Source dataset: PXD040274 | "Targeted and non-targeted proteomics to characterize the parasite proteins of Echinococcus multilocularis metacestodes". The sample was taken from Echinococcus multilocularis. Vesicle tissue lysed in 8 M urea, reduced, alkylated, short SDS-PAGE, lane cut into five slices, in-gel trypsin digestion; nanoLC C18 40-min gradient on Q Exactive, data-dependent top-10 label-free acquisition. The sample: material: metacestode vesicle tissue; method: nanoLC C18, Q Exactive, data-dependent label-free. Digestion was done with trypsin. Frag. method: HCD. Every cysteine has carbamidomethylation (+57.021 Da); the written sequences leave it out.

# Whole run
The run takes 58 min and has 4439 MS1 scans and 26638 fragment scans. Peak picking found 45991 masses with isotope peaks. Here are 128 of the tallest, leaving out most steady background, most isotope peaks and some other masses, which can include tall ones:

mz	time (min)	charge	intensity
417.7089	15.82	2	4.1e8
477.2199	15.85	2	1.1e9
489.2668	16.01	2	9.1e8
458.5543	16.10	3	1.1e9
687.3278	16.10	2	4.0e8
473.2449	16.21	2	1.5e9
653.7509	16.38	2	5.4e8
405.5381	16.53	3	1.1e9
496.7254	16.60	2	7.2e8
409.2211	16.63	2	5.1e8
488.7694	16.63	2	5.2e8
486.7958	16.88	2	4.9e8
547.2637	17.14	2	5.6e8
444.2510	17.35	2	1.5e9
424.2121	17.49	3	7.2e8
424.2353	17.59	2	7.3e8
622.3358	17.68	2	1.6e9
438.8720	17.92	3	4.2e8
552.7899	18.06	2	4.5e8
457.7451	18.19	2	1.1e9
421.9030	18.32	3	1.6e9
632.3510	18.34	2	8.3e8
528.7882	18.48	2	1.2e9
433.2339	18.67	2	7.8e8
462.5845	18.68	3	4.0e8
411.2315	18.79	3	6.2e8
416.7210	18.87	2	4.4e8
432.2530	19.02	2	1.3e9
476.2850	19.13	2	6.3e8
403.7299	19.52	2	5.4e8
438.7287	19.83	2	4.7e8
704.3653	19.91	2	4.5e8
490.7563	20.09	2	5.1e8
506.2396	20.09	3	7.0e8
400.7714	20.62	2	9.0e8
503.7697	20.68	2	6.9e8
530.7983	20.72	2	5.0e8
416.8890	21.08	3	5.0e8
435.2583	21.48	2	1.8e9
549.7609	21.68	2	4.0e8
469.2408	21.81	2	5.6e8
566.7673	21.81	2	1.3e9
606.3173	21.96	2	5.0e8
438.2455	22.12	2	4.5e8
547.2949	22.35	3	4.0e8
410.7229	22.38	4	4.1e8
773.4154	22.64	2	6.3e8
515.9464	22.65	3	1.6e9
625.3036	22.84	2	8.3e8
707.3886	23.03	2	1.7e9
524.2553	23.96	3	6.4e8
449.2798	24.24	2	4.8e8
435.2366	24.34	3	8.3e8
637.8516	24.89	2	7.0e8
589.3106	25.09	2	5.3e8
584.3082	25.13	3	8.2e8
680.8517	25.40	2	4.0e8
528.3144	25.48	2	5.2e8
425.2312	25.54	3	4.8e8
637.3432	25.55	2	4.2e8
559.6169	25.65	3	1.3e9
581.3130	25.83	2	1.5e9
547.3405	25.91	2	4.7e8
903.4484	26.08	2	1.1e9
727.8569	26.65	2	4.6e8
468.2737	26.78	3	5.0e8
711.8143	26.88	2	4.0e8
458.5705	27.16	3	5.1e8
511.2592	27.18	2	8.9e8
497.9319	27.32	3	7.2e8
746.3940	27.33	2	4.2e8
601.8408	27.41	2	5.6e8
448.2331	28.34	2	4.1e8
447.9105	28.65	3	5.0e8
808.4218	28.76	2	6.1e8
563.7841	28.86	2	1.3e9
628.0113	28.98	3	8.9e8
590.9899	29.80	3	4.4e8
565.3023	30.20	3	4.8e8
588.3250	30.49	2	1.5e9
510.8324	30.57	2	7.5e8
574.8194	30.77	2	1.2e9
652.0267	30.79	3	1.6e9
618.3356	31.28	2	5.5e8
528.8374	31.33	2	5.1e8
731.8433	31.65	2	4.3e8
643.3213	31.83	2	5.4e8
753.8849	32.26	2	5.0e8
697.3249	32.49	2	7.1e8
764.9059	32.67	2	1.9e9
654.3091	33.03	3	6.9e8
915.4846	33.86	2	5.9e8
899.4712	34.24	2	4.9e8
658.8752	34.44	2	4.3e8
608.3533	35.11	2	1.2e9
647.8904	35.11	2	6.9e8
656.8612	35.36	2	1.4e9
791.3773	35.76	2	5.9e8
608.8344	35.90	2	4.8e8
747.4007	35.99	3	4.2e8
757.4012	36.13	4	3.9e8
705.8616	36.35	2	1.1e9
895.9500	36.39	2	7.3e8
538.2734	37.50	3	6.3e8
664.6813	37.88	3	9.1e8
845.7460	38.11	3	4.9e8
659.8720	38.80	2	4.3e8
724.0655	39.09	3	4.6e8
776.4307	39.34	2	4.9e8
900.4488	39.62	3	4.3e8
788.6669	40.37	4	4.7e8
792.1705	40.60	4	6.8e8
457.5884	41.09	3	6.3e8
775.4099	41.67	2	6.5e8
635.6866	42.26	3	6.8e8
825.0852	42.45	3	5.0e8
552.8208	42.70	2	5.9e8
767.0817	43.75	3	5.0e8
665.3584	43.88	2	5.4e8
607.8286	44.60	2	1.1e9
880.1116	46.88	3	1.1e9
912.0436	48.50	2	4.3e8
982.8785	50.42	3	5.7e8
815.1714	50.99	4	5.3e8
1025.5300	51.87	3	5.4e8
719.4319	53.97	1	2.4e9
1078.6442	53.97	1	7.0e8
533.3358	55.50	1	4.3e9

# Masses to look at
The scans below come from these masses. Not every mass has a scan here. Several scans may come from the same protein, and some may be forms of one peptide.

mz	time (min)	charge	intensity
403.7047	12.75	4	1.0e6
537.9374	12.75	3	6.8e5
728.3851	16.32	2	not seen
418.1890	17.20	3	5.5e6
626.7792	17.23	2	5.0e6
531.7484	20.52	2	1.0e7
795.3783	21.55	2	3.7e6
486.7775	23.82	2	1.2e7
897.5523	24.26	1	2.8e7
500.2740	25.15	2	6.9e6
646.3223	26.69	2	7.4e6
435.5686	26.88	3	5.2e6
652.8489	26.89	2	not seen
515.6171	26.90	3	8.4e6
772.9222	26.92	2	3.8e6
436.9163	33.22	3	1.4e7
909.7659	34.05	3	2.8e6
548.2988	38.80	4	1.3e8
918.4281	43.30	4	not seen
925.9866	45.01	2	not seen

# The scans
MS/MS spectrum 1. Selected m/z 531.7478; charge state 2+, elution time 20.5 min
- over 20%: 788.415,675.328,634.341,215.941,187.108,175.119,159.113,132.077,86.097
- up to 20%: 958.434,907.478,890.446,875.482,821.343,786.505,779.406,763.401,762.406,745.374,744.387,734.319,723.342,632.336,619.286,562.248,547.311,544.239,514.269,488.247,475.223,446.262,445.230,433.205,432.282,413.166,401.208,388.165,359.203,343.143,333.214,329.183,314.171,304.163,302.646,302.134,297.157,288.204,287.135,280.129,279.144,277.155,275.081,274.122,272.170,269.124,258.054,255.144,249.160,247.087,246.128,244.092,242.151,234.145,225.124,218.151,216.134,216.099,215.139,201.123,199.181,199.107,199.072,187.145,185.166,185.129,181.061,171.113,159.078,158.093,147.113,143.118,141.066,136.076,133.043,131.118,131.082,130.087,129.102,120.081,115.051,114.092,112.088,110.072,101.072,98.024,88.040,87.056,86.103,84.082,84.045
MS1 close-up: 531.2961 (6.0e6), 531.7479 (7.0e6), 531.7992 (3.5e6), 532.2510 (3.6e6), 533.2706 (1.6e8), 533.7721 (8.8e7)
Fragment matches: 84.045: immonium E-H2O, 86.097: immonium L/I, 87.056: a1, 112.088: immonium R-NH3, 133.043: immonium C(cam), 158.093: y1-NH3, 175.119: y1, 247.087: a2, 258.054: b2-NH3, 275.081: b2, 287.135: y2-NH3, 304.163: y2, 388.165: b3, 433.205: y3, 544.239: y4-H2O, 562.248: y4, 675.328: y5, 788.415: y6
Shortlist:
1) NCLLEEER (0.99)

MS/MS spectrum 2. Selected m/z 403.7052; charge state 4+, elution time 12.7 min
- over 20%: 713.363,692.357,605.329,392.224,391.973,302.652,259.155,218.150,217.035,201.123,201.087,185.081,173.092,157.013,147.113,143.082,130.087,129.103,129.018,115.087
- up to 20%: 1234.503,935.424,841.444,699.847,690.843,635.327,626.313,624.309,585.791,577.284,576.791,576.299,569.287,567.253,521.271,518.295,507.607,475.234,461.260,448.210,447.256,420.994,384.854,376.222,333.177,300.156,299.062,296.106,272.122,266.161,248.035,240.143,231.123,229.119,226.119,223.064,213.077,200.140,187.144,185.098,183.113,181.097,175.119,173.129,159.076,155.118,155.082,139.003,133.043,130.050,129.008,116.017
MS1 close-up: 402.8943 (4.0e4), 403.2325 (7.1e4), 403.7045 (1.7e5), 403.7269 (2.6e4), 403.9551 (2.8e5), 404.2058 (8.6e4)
Fragment matches: 115.087: a2, 129.103: y1-H2O, 130.087: y1-NH3, 143.082: b2, 147.113: y1, 200.140: y2-H2O, 201.123: y2-NH3, 218.150: y2, 272.122: int AAE, 300.156: int AEV, 333.177: y3, 521.271: y9²⁺, 576.299: y5, 576.791: y10-H2O²⁺, 577.284: y10-NH3²⁺, 585.791: y10²⁺, 635.327: y11²⁺, 690.843: y12-H2O²⁺, 699.847: y12²⁺, 713.363: y6
Shortlist:
1) AAAEVEAEKHKDDAK (0.99)
Apparently also in the isolation window: LSSAASAAK [z=2] - 376.222: y4, 447.256: y5, 518.295: y6, 605.329: y7, 692.357: y8

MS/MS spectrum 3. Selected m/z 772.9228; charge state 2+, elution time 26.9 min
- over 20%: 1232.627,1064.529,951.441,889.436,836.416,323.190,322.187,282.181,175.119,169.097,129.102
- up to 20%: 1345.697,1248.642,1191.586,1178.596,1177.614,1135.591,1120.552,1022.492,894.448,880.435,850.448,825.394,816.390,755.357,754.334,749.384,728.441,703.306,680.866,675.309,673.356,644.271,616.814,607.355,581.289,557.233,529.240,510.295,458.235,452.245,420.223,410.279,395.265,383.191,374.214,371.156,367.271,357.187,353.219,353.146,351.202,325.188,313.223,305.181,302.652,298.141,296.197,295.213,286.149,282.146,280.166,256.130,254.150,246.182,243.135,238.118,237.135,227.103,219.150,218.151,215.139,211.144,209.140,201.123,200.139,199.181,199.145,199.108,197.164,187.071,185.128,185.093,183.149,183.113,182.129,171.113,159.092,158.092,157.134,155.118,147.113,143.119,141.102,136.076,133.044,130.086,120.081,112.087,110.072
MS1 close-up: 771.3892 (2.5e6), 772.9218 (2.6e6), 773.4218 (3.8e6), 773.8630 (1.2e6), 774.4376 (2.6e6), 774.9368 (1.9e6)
Fragment matches: 120.081: immonium F, 129.102: y1-H2O, 130.086: y1-NH3, 147.113: y1, 182.129: b2-H2O, 183.113: b2-NH3, 200.139: b2, 201.123: y2-NH3, 218.151: y2, 238.118: int SPA-H2O, 256.130: int SPA, 280.166: b3-NH3, 282.181: int PAL, 298.141: int PAE, 305.181: y3, 351.202: b4-NH3, 371.156: int DSPA, 395.265: int PALI, 410.279: int KPAL, 452.245: y4, 510.295: int PALID, 581.289: y5, 673.356: y13²⁺, 749.384: y7, 836.416: y8, 951.441: y9, 1064.529: y10, 1177.614: y11, 1248.642: y12, 1345.697: y13
Shortlist:
1) AKPALIDSPAEFSAK (0.99)

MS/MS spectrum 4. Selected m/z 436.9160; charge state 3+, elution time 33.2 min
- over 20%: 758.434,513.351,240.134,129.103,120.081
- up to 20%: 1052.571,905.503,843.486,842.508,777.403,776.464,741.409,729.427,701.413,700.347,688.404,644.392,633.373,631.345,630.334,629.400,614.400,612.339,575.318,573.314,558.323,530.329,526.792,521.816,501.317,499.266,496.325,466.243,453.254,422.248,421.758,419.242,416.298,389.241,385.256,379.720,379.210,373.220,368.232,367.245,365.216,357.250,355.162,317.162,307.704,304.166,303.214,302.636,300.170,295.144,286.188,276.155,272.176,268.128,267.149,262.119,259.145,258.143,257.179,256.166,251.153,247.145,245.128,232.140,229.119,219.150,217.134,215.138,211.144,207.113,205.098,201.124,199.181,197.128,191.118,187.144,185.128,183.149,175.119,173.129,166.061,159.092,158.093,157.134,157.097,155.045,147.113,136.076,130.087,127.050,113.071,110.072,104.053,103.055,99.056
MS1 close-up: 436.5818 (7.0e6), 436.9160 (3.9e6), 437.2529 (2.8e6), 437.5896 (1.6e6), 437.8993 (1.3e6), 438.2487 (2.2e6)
Fragment matches: 104.053: immonium M, 120.081: immonium F, 129.103: a2, 130.087: y1-NH3, 147.113: y1, 157.097: b2, 183.149: int PL-CO, 205.098: int FG, 211.144: int PL, 219.150: int VF-CO, 247.145: int VF, 256.166: b3, 257.179: y4²⁺, 262.119: int FGG, 267.149: int FF-CO, 286.188: y2-NH3, 295.144: int FF, 303.214: y2, 304.166: int GVF, 367.245: int PLR, 379.720: y7²⁺, 416.298: y3, 453.254: y8²⁺, 496.325: y4-NH3, 513.351: y4, 526.792: y9²⁺, 644.392: y5, 701.413: y6, 741.409: y7-NH3, 758.434: y7, 905.503: y8, 1052.571: y9
Shortlist:
1) VGVFFGGMPLRK via the M+1 peak (0.90)

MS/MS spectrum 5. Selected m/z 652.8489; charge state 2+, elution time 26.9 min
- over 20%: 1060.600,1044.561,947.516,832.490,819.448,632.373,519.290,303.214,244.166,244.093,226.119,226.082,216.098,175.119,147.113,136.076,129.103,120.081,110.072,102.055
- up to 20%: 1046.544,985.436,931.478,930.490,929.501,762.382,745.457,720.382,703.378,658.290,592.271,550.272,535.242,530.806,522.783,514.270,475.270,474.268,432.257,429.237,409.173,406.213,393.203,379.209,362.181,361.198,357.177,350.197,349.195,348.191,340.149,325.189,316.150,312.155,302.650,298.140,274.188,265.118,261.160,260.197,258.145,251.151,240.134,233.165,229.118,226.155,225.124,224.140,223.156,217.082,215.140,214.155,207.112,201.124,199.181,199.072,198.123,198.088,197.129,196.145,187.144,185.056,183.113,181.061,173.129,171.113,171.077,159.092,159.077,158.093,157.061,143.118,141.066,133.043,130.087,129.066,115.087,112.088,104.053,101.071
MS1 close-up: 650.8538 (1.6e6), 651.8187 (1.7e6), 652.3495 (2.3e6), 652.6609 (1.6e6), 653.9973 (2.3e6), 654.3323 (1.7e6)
Fragment matches: 102.055: immonium E, 112.088: immonium R-NH3, 158.093: y1-NH3, 175.119: y1, 216.098: a2, 226.082: b2-H2O, 244.093: b2, 298.140: int IDS-H2O, 303.214: y2, 316.150: int IDS, 340.149: b3-NH3, 357.177: b3, 429.237: int IDSL, 432.257: y3, 519.290: y4, 530.806: y9²⁺, 632.373: y5, 745.457: y6, 832.490: y7, 929.501: y8-H2O, 930.490: y8-NH3, 947.516: y8, 1060.600: y9
Shortlist:
1) NEIDSLISEKR via the M+1 peak (0.99)

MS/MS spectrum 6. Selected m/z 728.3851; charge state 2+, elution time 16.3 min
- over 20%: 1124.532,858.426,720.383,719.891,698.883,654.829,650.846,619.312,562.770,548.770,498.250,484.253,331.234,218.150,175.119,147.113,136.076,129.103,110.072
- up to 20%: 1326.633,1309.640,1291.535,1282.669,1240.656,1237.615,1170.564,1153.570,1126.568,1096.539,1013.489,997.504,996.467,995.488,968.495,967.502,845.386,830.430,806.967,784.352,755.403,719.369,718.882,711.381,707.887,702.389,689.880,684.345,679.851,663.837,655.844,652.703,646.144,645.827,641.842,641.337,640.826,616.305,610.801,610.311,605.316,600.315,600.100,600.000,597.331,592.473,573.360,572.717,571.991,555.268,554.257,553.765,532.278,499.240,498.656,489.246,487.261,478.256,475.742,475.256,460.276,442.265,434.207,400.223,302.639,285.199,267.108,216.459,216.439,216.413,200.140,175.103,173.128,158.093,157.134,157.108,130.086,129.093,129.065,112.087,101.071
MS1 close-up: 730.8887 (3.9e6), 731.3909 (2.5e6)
Fragment matches: 110.072: immonium H, 112.087: immonium R-NH3, 129.103: y1-H2O, 130.086: y1-NH3, 147.113: y1, 200.140: y2-H2O, 218.150: y2, 267.108: int EH, 285.199: b2, 331.234: y3, 442.265: y4-H2O, 460.276: y4, 487.261: b4, 489.246: b8-H2O²⁺, 498.250: b8²⁺, 553.765: b9-H2O²⁺, 554.257: b9-NH3²⁺, 562.770: b9²⁺, 597.331: y5, 610.311: b10-H2O²⁺, 610.801: b10-NH3²⁺, 616.305: b5, 619.312: b10²⁺, 645.827: b11-H2O²⁺, 654.829: b11²⁺, 663.837: y11²⁺, 711.381: b6-H2O, 718.882: precursor-H2O²⁺, 719.369: precursor-NH3²⁺, 858.426: b7, 968.495: y8, 995.488: b8, 1096.539: a9, 1124.532: b9, 1170.564: y10, 1237.615: b10, 1309.640: y11-NH3
Shortlist:
1) KRSDELEHELAK via the M+1 peak (0.99)

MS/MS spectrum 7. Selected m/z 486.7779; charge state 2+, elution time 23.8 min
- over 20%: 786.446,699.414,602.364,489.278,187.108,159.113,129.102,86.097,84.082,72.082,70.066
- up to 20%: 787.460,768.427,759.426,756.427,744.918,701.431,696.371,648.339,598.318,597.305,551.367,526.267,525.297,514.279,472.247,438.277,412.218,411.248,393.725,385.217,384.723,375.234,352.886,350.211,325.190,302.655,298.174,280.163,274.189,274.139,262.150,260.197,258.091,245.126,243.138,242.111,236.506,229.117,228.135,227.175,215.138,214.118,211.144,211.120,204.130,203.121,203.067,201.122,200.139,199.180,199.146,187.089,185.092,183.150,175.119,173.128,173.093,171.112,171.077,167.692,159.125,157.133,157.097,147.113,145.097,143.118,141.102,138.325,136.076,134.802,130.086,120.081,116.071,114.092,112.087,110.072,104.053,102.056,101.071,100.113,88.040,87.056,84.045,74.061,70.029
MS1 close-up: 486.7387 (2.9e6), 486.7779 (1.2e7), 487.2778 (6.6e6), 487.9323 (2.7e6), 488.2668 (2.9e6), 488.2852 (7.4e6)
Fragment matches: 70.066: immonium P, 72.082: immonium V, 86.097: immonium L/I, 87.056: immonium N, 112.087: immonium R-NH3, 157.097: int SP-CO, 159.113: a2, 173.128: int IS-CO, 175.119: y1, 183.150: int PL-CO, 185.092: int SP, 187.108: b2, 200.139: int LN-CO, 201.122: int IS, 211.144: int PL, 228.135: int LN, 245.126: y2-NH3, 262.150: y2, 274.139: b3, 280.163: int SPL-H2O, 298.174: int SPL, 350.211: y6²⁺, 375.234: y3, 384.723: y7-H2O²⁺, 385.217: y7-NH3²⁺, 393.725: y7²⁺, 412.218: int SPLN, 472.247: y4-NH3, 489.278: y4, 598.318: b6, 602.364: y5, 699.414: y6, 786.446: y7
Shortlist:
1) SVSPLNISR (0.99)

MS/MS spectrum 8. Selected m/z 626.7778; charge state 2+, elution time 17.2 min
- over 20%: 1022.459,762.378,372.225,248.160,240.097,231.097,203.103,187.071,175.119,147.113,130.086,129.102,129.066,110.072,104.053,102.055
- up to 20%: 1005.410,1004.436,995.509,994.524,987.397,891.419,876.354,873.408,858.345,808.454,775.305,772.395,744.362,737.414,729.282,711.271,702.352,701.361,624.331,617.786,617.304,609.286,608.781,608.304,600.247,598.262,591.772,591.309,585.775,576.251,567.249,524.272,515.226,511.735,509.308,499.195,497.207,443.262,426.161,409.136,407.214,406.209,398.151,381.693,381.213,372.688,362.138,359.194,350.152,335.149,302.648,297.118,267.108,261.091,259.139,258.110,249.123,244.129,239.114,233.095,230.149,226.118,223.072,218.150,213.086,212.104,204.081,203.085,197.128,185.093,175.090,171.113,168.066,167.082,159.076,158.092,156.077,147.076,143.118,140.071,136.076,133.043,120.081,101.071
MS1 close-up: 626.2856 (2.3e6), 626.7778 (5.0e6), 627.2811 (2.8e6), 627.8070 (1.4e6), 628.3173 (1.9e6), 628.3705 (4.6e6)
Fragment matches: 102.055: immonium E, 104.053: immonium M, 110.072: immonium H, 120.081: immonium F, 129.102: y1-H2O, 130.086: y1-NH3, 147.113: y1, 203.103: a2, 213.086: b2-H2O, 230.149: y2-H2O, 231.097: b2, 233.095: int EM-CO, 239.114: int HT, 248.160: y2, 249.123: int TF, 261.091: int EM, 267.108: int EH, 359.194: y3-H2O, 362.138: b3, 372.688: y6-H2O²⁺, 381.693: y6²⁺, 398.151: int MEH, 499.195: int MEHT, 511.735: y8²⁺, 515.226: int EHTF, 524.272: y4, 567.249: y9-H2O²⁺, 576.251: y9²⁺, 711.271: b6-H2O, 729.282: b6, 744.362: y6-H2O, 762.378: y6, 858.345: b7-H2O, 873.408: y7-H2O, 876.354: b7, 891.419: y7, 987.397: b8-H2O, 1022.459: y8
Shortlist:
1) TEMEHTFETK (0.99)
Apparently also in the isolation window: EQGEALDKYAK [z=2] - 218.150: y2, 258.110: b2, 381.213: y3, 509.308: y4, 624.331: y5, 737.414: y6, 808.454: y7, 994.524: y9

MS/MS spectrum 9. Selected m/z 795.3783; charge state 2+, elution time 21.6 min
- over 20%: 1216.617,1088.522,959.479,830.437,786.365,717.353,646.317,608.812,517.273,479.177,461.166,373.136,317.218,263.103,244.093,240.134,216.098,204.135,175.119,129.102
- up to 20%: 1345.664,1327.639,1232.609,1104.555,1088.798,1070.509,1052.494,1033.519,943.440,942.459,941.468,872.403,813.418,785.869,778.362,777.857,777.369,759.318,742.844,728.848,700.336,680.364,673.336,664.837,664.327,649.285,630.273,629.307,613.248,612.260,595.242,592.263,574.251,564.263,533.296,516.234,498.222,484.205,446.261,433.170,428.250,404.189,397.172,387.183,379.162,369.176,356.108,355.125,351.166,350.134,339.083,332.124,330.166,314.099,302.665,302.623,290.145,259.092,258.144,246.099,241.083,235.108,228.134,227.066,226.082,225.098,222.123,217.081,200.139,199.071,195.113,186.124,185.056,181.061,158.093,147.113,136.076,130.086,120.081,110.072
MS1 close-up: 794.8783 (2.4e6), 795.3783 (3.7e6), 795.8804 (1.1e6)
Fragment matches: 158.093: y1-NH3, 175.119: y1, 200.139: int LN-CO, 216.098: a2, 226.082: b2-H2O, 227.066: b2-NH3, 228.134: int LN, 240.134: int EK-H2O, 241.083: int EE-H2O, 244.093: b2, 258.144: int EK, 259.092: int EE, 290.145: y2, 355.125: b3-H2O, 356.108: b3-NH3, 373.136: b3, 404.189: y3, 484.205: b4-NH3, 516.234: int EEKE, 517.273: y4, 608.812: y10²⁺, 612.260: b5-H2O, 613.248: b5-NH3, 630.273: b5, 646.317: y5, 664.327: y11-H2O²⁺, 673.336: y11²⁺, 717.353: y6, 728.848: y12-H2O²⁺, 759.318: b6, 785.869: precursor-H2O²⁺, 786.365: precursor-NH3²⁺, 813.418: y7-NH3, 830.437: y7, 872.403: b7, 941.468: y8-H2O, 942.459: y8-NH3, 943.440: b8, 959.479: y8, 1070.509: y9-H2O, 1088.522: y9, 1216.617: y10, 1327.639: y11-H2O, 1345.664: y11
Shortlist:
1) NEEKEELAELNDR via the M+1 peak (0.99)

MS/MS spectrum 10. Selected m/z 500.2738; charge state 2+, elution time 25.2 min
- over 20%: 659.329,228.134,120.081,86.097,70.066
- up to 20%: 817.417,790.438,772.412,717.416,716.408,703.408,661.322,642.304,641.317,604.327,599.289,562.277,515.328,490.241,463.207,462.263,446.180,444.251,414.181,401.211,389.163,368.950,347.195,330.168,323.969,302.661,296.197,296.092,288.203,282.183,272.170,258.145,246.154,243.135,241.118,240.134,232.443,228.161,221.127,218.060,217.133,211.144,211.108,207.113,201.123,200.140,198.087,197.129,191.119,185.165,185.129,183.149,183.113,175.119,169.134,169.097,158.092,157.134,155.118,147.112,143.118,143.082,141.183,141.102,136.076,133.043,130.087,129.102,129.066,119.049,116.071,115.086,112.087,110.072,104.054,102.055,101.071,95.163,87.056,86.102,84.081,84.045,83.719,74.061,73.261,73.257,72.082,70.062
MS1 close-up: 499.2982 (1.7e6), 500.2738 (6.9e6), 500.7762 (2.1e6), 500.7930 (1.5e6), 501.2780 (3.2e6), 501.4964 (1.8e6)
Fragment matches: 70.066: immonium P, 72.082: immonium V, 86.097: immonium L/I, 87.056: immonium N, 112.087: immonium R-NH3, 133.043: immonium C(cam), 158.092: y1-NH3, 169.134: int PV-CO, 175.119: y1, 183.149: int IP-CO, 197.129: int PV, 200.140: a2, 211.108: b2-NH3, 211.144: int IP, 218.060: int GC, 228.134: b2, 246.154: y2, 330.168: y6²⁺, 389.163: y3-NH3, 414.181: int PVGC, 446.180: y4-NH3, 463.207: y4, 562.277: y5, 642.304: y6-NH3, 659.329: y6, 772.412: y7
Shortlist:
1) LNIPVGCAR (0.99)

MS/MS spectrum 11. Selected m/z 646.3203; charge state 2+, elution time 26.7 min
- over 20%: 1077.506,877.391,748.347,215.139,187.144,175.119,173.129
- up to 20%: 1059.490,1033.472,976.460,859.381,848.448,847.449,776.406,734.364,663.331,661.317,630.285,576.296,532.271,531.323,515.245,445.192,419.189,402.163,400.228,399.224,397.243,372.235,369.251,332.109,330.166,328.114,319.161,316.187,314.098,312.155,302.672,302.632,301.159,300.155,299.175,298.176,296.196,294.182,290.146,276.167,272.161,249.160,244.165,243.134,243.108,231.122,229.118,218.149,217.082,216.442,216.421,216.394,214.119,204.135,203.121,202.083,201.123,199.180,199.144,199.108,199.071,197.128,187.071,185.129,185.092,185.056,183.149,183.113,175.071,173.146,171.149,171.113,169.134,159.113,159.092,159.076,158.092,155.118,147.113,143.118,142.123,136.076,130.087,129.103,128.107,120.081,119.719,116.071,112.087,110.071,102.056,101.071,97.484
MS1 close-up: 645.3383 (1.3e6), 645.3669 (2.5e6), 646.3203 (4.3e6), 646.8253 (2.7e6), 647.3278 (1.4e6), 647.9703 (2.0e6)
Fragment matches: 102.056: immonium E, 112.087: immonium R-NH3, 158.092: y1-NH3, 173.129: int TV-CO, 175.119: y1, 183.113: int TV-H2O, 187.144: a2, 197.128: b2-H2O, 199.071: int ES-H2O, 201.123: int TV, 215.139: b2, 217.082: int ES, 229.118: int VE, 243.134: int EI, 290.146: y2, 298.176: b3-H2O, 312.155: int TVE-H2O, 316.187: b3, 330.166: int TVE, 397.243: b4-H2O, 402.163: y3-NH3, 419.189: y3, 445.192: int VESE, 515.245: y4-NH3, 532.271: y4, 661.317: y5, 748.347: y6, 859.381: y7-H2O, 877.391: y7, 976.460: y8, 1059.490: y9-H2O, 1077.506: y9
Shortlist:
1) TITVESEIEDR (0.99)

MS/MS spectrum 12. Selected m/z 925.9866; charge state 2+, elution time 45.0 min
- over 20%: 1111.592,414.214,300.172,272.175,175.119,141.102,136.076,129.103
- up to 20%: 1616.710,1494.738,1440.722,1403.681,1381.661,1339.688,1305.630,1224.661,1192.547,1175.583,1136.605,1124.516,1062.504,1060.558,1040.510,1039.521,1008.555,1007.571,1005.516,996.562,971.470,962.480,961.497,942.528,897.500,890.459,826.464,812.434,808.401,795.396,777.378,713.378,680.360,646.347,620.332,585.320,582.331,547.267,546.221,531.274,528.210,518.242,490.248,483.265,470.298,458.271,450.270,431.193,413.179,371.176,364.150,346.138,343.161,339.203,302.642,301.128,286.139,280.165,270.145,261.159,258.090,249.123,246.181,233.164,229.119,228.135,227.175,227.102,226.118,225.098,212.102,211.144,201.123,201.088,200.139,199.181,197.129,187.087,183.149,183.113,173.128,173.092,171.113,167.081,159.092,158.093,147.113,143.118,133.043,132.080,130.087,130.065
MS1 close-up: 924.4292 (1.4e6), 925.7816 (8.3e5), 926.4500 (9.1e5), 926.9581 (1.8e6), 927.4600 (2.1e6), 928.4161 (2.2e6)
Fragment matches: 129.103: y1-H2O, 130.087: y1-NH3, 147.113: y1, 201.123: a2, 229.119: b2, 246.181: y2, 339.203: b3-H2O, 450.270: y4, 470.298: b4, 585.320: b5, 680.360: y6, 777.378: y7-H2O, 795.396: y7, 1039.521: y9, 1381.661: y12, 1440.722: b13-H2O, 1494.738: y13
Shortlist:
1) DLKLDNLLMDTEGFVK (0.99)
Apparently also in the isolation window: EAFTDIDVALM[Oxidation]VGAMPR [z=2] - 175.119: y1, 201.088: b2, 531.274: y5, 890.459: y8, 961.497: y9, 1060.558: y10, 1175.583: y11

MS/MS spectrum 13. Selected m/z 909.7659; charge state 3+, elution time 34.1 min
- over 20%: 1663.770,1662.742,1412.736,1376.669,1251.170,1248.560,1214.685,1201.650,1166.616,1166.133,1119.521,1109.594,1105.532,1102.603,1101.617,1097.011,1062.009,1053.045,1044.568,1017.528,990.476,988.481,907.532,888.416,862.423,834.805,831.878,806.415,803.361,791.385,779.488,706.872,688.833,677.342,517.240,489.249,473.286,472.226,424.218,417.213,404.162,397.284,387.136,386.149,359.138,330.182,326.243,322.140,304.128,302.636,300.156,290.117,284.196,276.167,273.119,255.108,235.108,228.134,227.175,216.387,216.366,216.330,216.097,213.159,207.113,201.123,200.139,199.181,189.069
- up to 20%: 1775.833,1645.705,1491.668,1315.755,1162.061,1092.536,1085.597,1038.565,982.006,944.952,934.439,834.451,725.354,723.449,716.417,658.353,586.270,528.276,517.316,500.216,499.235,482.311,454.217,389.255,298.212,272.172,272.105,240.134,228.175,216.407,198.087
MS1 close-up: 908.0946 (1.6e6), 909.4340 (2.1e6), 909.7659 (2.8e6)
Fragment matches: 189.069: b2, 255.108: int GTN-H2O, 272.105: b3-H2O, 273.119: int GTN, 276.167: y2, 284.196: int LIG, 290.117: b3, 304.128: int SFS-H2O, 322.140: int SFS, 386.149: b4-H2O, 387.136: b4-NH3, 389.255: y3, 404.162: b4, 489.249: a5, 499.235: b5-H2O, 500.216: b5-NH3, 517.240: b5, 517.316: y4, 586.270: b6-H2O, 677.342: y5, 688.833: y11²⁺, 791.385: y6, 803.361: y13²⁺, 831.878: y14²⁺, 862.423: y7, 888.416: y15²⁺, 934.439: b9-NH3, 944.952: y16²⁺, 988.481: y17²⁺, 990.476: y8, 1062.009: y18²⁺, 1097.011: y19-NH3²⁺, 1105.532: y19²⁺, 1119.521: y9, 1162.061: y20²⁺, 1248.560: y10, 1376.669: y11, 1491.668: y12, 1645.705: y14-NH3, 1662.742: y14, 1775.833: y15
Shortlist:
1) MGTNISFSLIGNDKEEQANCQITR via the M+1 peak (0.99)

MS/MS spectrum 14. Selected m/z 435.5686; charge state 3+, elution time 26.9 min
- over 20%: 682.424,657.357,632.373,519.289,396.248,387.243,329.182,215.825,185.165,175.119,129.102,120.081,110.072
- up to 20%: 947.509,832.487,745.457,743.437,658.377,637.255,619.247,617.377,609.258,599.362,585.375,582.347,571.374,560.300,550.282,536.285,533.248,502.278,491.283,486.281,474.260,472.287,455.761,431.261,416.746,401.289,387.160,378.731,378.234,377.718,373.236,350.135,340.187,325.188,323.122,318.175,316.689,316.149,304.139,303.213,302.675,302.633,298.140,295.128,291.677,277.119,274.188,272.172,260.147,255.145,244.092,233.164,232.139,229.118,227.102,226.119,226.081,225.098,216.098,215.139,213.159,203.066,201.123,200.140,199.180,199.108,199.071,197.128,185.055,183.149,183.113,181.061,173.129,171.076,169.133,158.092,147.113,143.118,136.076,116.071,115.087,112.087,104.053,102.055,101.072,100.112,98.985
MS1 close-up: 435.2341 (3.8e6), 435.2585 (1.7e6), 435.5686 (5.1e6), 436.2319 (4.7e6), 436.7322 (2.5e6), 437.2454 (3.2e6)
Fragment matches: 102.055: immonium E, 112.087: immonium R-NH3, 158.092: y1-NH3, 175.119: y1, 216.098: a2, 226.081: b2-H2O, 244.092: b2, 260.147: y4²⁺, 298.140: int IDS-H2O, 303.213: y2, 316.149: int IDS, 316.689: y5²⁺, 329.182: a3, 373.236: y6²⁺, 416.746: y7²⁺, 474.260: y8²⁺, 519.289: y4, 632.373: y5, 745.457: y6, 832.487: y7, 947.509: y8
Shortlist:
1) NEIDSLISEKR via the M+1 peak (0.99)

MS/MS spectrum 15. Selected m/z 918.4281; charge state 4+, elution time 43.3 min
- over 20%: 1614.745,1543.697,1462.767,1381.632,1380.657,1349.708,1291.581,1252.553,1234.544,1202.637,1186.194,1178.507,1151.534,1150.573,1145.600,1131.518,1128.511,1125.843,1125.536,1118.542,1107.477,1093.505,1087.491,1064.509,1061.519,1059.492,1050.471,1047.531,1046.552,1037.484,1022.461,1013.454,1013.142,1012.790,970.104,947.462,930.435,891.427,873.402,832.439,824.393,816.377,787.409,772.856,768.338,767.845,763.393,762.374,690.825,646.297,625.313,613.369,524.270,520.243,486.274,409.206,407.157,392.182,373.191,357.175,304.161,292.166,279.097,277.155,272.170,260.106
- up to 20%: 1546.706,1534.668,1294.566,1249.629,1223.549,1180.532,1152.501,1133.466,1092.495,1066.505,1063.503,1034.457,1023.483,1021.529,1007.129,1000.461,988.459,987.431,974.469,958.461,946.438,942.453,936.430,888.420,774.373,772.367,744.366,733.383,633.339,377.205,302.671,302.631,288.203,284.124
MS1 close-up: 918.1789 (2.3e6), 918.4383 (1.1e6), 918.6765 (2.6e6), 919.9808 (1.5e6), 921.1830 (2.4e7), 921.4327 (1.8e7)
Fragment matches: 277.155: b2, 304.161: y5-H2O²⁺, 357.175: int DQL, 377.205: y3, 392.182: b3, 407.157: int YDQ, 520.243: b4, 524.270: y4, 625.313: y5, 690.825: y11²⁺, 744.366: b6-NH3, 762.374: y6, 772.367: y12²⁺, 873.402: y14²⁺, 891.427: y7, 946.438: y23³⁺, 970.104: y24³⁺, 1012.790: y25³⁺, 1022.461: y8, 1050.471: y26³⁺, 1063.503: b18²⁺, 1087.491: y18²⁺, 1131.518: y28³⁺, 1234.544: y10-H2O, 1252.553: y10, 1380.657: y11, 1543.697: y12, 1614.745: y13
Shortlist:
1) LYDQLQAYRDQTAEDLMAYKTEMEHTFETK via the M+2 peak (0.90)
2) LYDQLQ[Deamidated]AYRDQTAEDLMAYKTEMEHTFETK via the M+1 peak (0.05)

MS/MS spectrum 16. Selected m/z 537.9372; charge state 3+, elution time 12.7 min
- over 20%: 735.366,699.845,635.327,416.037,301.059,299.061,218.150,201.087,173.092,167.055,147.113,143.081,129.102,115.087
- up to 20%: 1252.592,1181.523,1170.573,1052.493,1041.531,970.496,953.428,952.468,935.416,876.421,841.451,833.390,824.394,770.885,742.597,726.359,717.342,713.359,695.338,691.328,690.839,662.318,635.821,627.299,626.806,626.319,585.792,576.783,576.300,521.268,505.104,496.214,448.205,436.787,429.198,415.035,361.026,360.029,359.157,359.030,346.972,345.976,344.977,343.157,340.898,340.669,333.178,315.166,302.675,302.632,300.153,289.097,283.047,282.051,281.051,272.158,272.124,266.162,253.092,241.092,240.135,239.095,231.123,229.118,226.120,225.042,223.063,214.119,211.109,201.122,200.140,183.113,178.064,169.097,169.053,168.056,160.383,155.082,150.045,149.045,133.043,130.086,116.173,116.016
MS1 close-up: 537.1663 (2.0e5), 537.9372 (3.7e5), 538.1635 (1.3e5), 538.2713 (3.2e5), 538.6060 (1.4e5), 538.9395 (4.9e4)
The same neutral mass as scan 2, in a different charge state and at about the same time. Shared peaks include scan 2's y2, y3, y5, y6, y9²⁺, y10²⁺, y11²⁺ and y12²⁺.
Fragment matches: 115.087: a2, 129.102: y1-H2O, 130.086: y1-NH3, 143.081: b2, 147.113: y1, 173.092: int AE-CO, 200.140: y2-H2O, 201.087: int AE, 201.122: y2-NH3, 211.109: int EV-H2O, 214.119: b3, 218.150: y2, 229.118: int EV, 266.162: int KH, 272.124: int AAE, 300.153: int AEV, 315.166: y3-H2O, 333.178: y3, 343.157: b4, 359.157: int KDD, 429.198: int AEVE, 448.205: y4, 496.214: int HKDD, 521.268: y9²⁺, 576.300: y5, 576.783: y10-H2O²⁺, 585.792: y10²⁺, 626.319: y11-H2O²⁺, 626.806: y11-NH3²⁺, 635.327: y11²⁺, 690.839: y12-H2O²⁺, 691.328: y12-NH3²⁺, 695.338: y6-H2O, 699.845: y12²⁺, 713.359: y6, 726.359: y13-H2O²⁺, 735.366: y13²⁺, 770.885: y14²⁺, 841.451: y7, 970.496: y8, 1041.531: y9, 1170.573: y10
Shortlist:
1) AAAEVEAEKHKDDAK (0.99)

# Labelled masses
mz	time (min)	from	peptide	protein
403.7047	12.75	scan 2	AAAEVEAEKHKDDAK	Lamin dm0 (A0A068YB74)
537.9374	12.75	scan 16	AAAEVEAEKHKDDAK	Lamin dm0 (A0A068YB74)
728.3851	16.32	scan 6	KRSDELEHELAK via the M+1 peak	Lamin dm0 (A0A068YB74)
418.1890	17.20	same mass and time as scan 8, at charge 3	TEMEHTFETK	Lamin dm0 (A0A068YB74)
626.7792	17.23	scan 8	TEMEHTFETK	Lamin dm0 (A0A068YB74)
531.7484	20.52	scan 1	NCLLEEER	Lamin dm0 (A0A068YB74)
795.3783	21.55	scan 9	NEEKEELAELNDR via the M+1 peak	Lamin dm0 (A0A068YB74)
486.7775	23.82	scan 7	SVSPLNISR	Lamin dm0 (A0A068YB74)
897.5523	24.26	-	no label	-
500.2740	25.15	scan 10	LNIPVGCAR	Lamin dm0 (A0A068YB74)
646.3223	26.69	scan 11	TITVESEIEDR	Lamin dm0 (A0A068YB74)
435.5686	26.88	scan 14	NEIDSLISEKR via the M+1 peak	Serine:threonine protein kinase N2 (A0A087VYQ8)
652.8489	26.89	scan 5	NEIDSLISEKR via the M+1 peak	Serine:threonine protein kinase N2 (A0A087VYQ8)
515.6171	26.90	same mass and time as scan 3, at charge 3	AKPALIDSPAEFSAK	Serine:threonine protein kinase N2 (A0A087VYQ8)
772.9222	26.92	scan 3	AKPALIDSPAEFSAK	Serine:threonine protein kinase N2 (A0A087VYQ8)
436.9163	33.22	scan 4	VGVFFGGMPLRK via the M+1 peak	RNA helicase (A0A068Y0Y7)
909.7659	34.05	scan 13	MGTNISFSLIGNDKEEQANCQITR via the M+1 peak	Lamin dm0 (A0A068YB74)
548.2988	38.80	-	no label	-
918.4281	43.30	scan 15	LYDQLQAYRDQTAEDLMAYKTEMEHTFETK via the M+2 peak	Lamin dm0 (A0A068YB74)
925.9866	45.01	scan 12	DLKLDNLLMDTEGFVK	Serine:threonine protein kinase N2 (A0A087VYQ8)

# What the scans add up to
- Scans 1, 2, 6, 7, 8, 9, 10, 11, 13, 15 and 16: 10 peptides of Lamin dm0 (EmuJ_000973500, A0A068YB74). These scans cover residues 51-72, 131-145, 228-235, 242-252, 261-290, 317-328, 407-415 and 553-576 of its 601 residues.
- Scans 3, 5, 12 and 14: 3 peptides of Serine:threonine protein kinase N2 (EmuJ_000109100, A0A087VYQ8). These scans cover residues 348-362, 816-826 and 901-916 of its 1104 residues.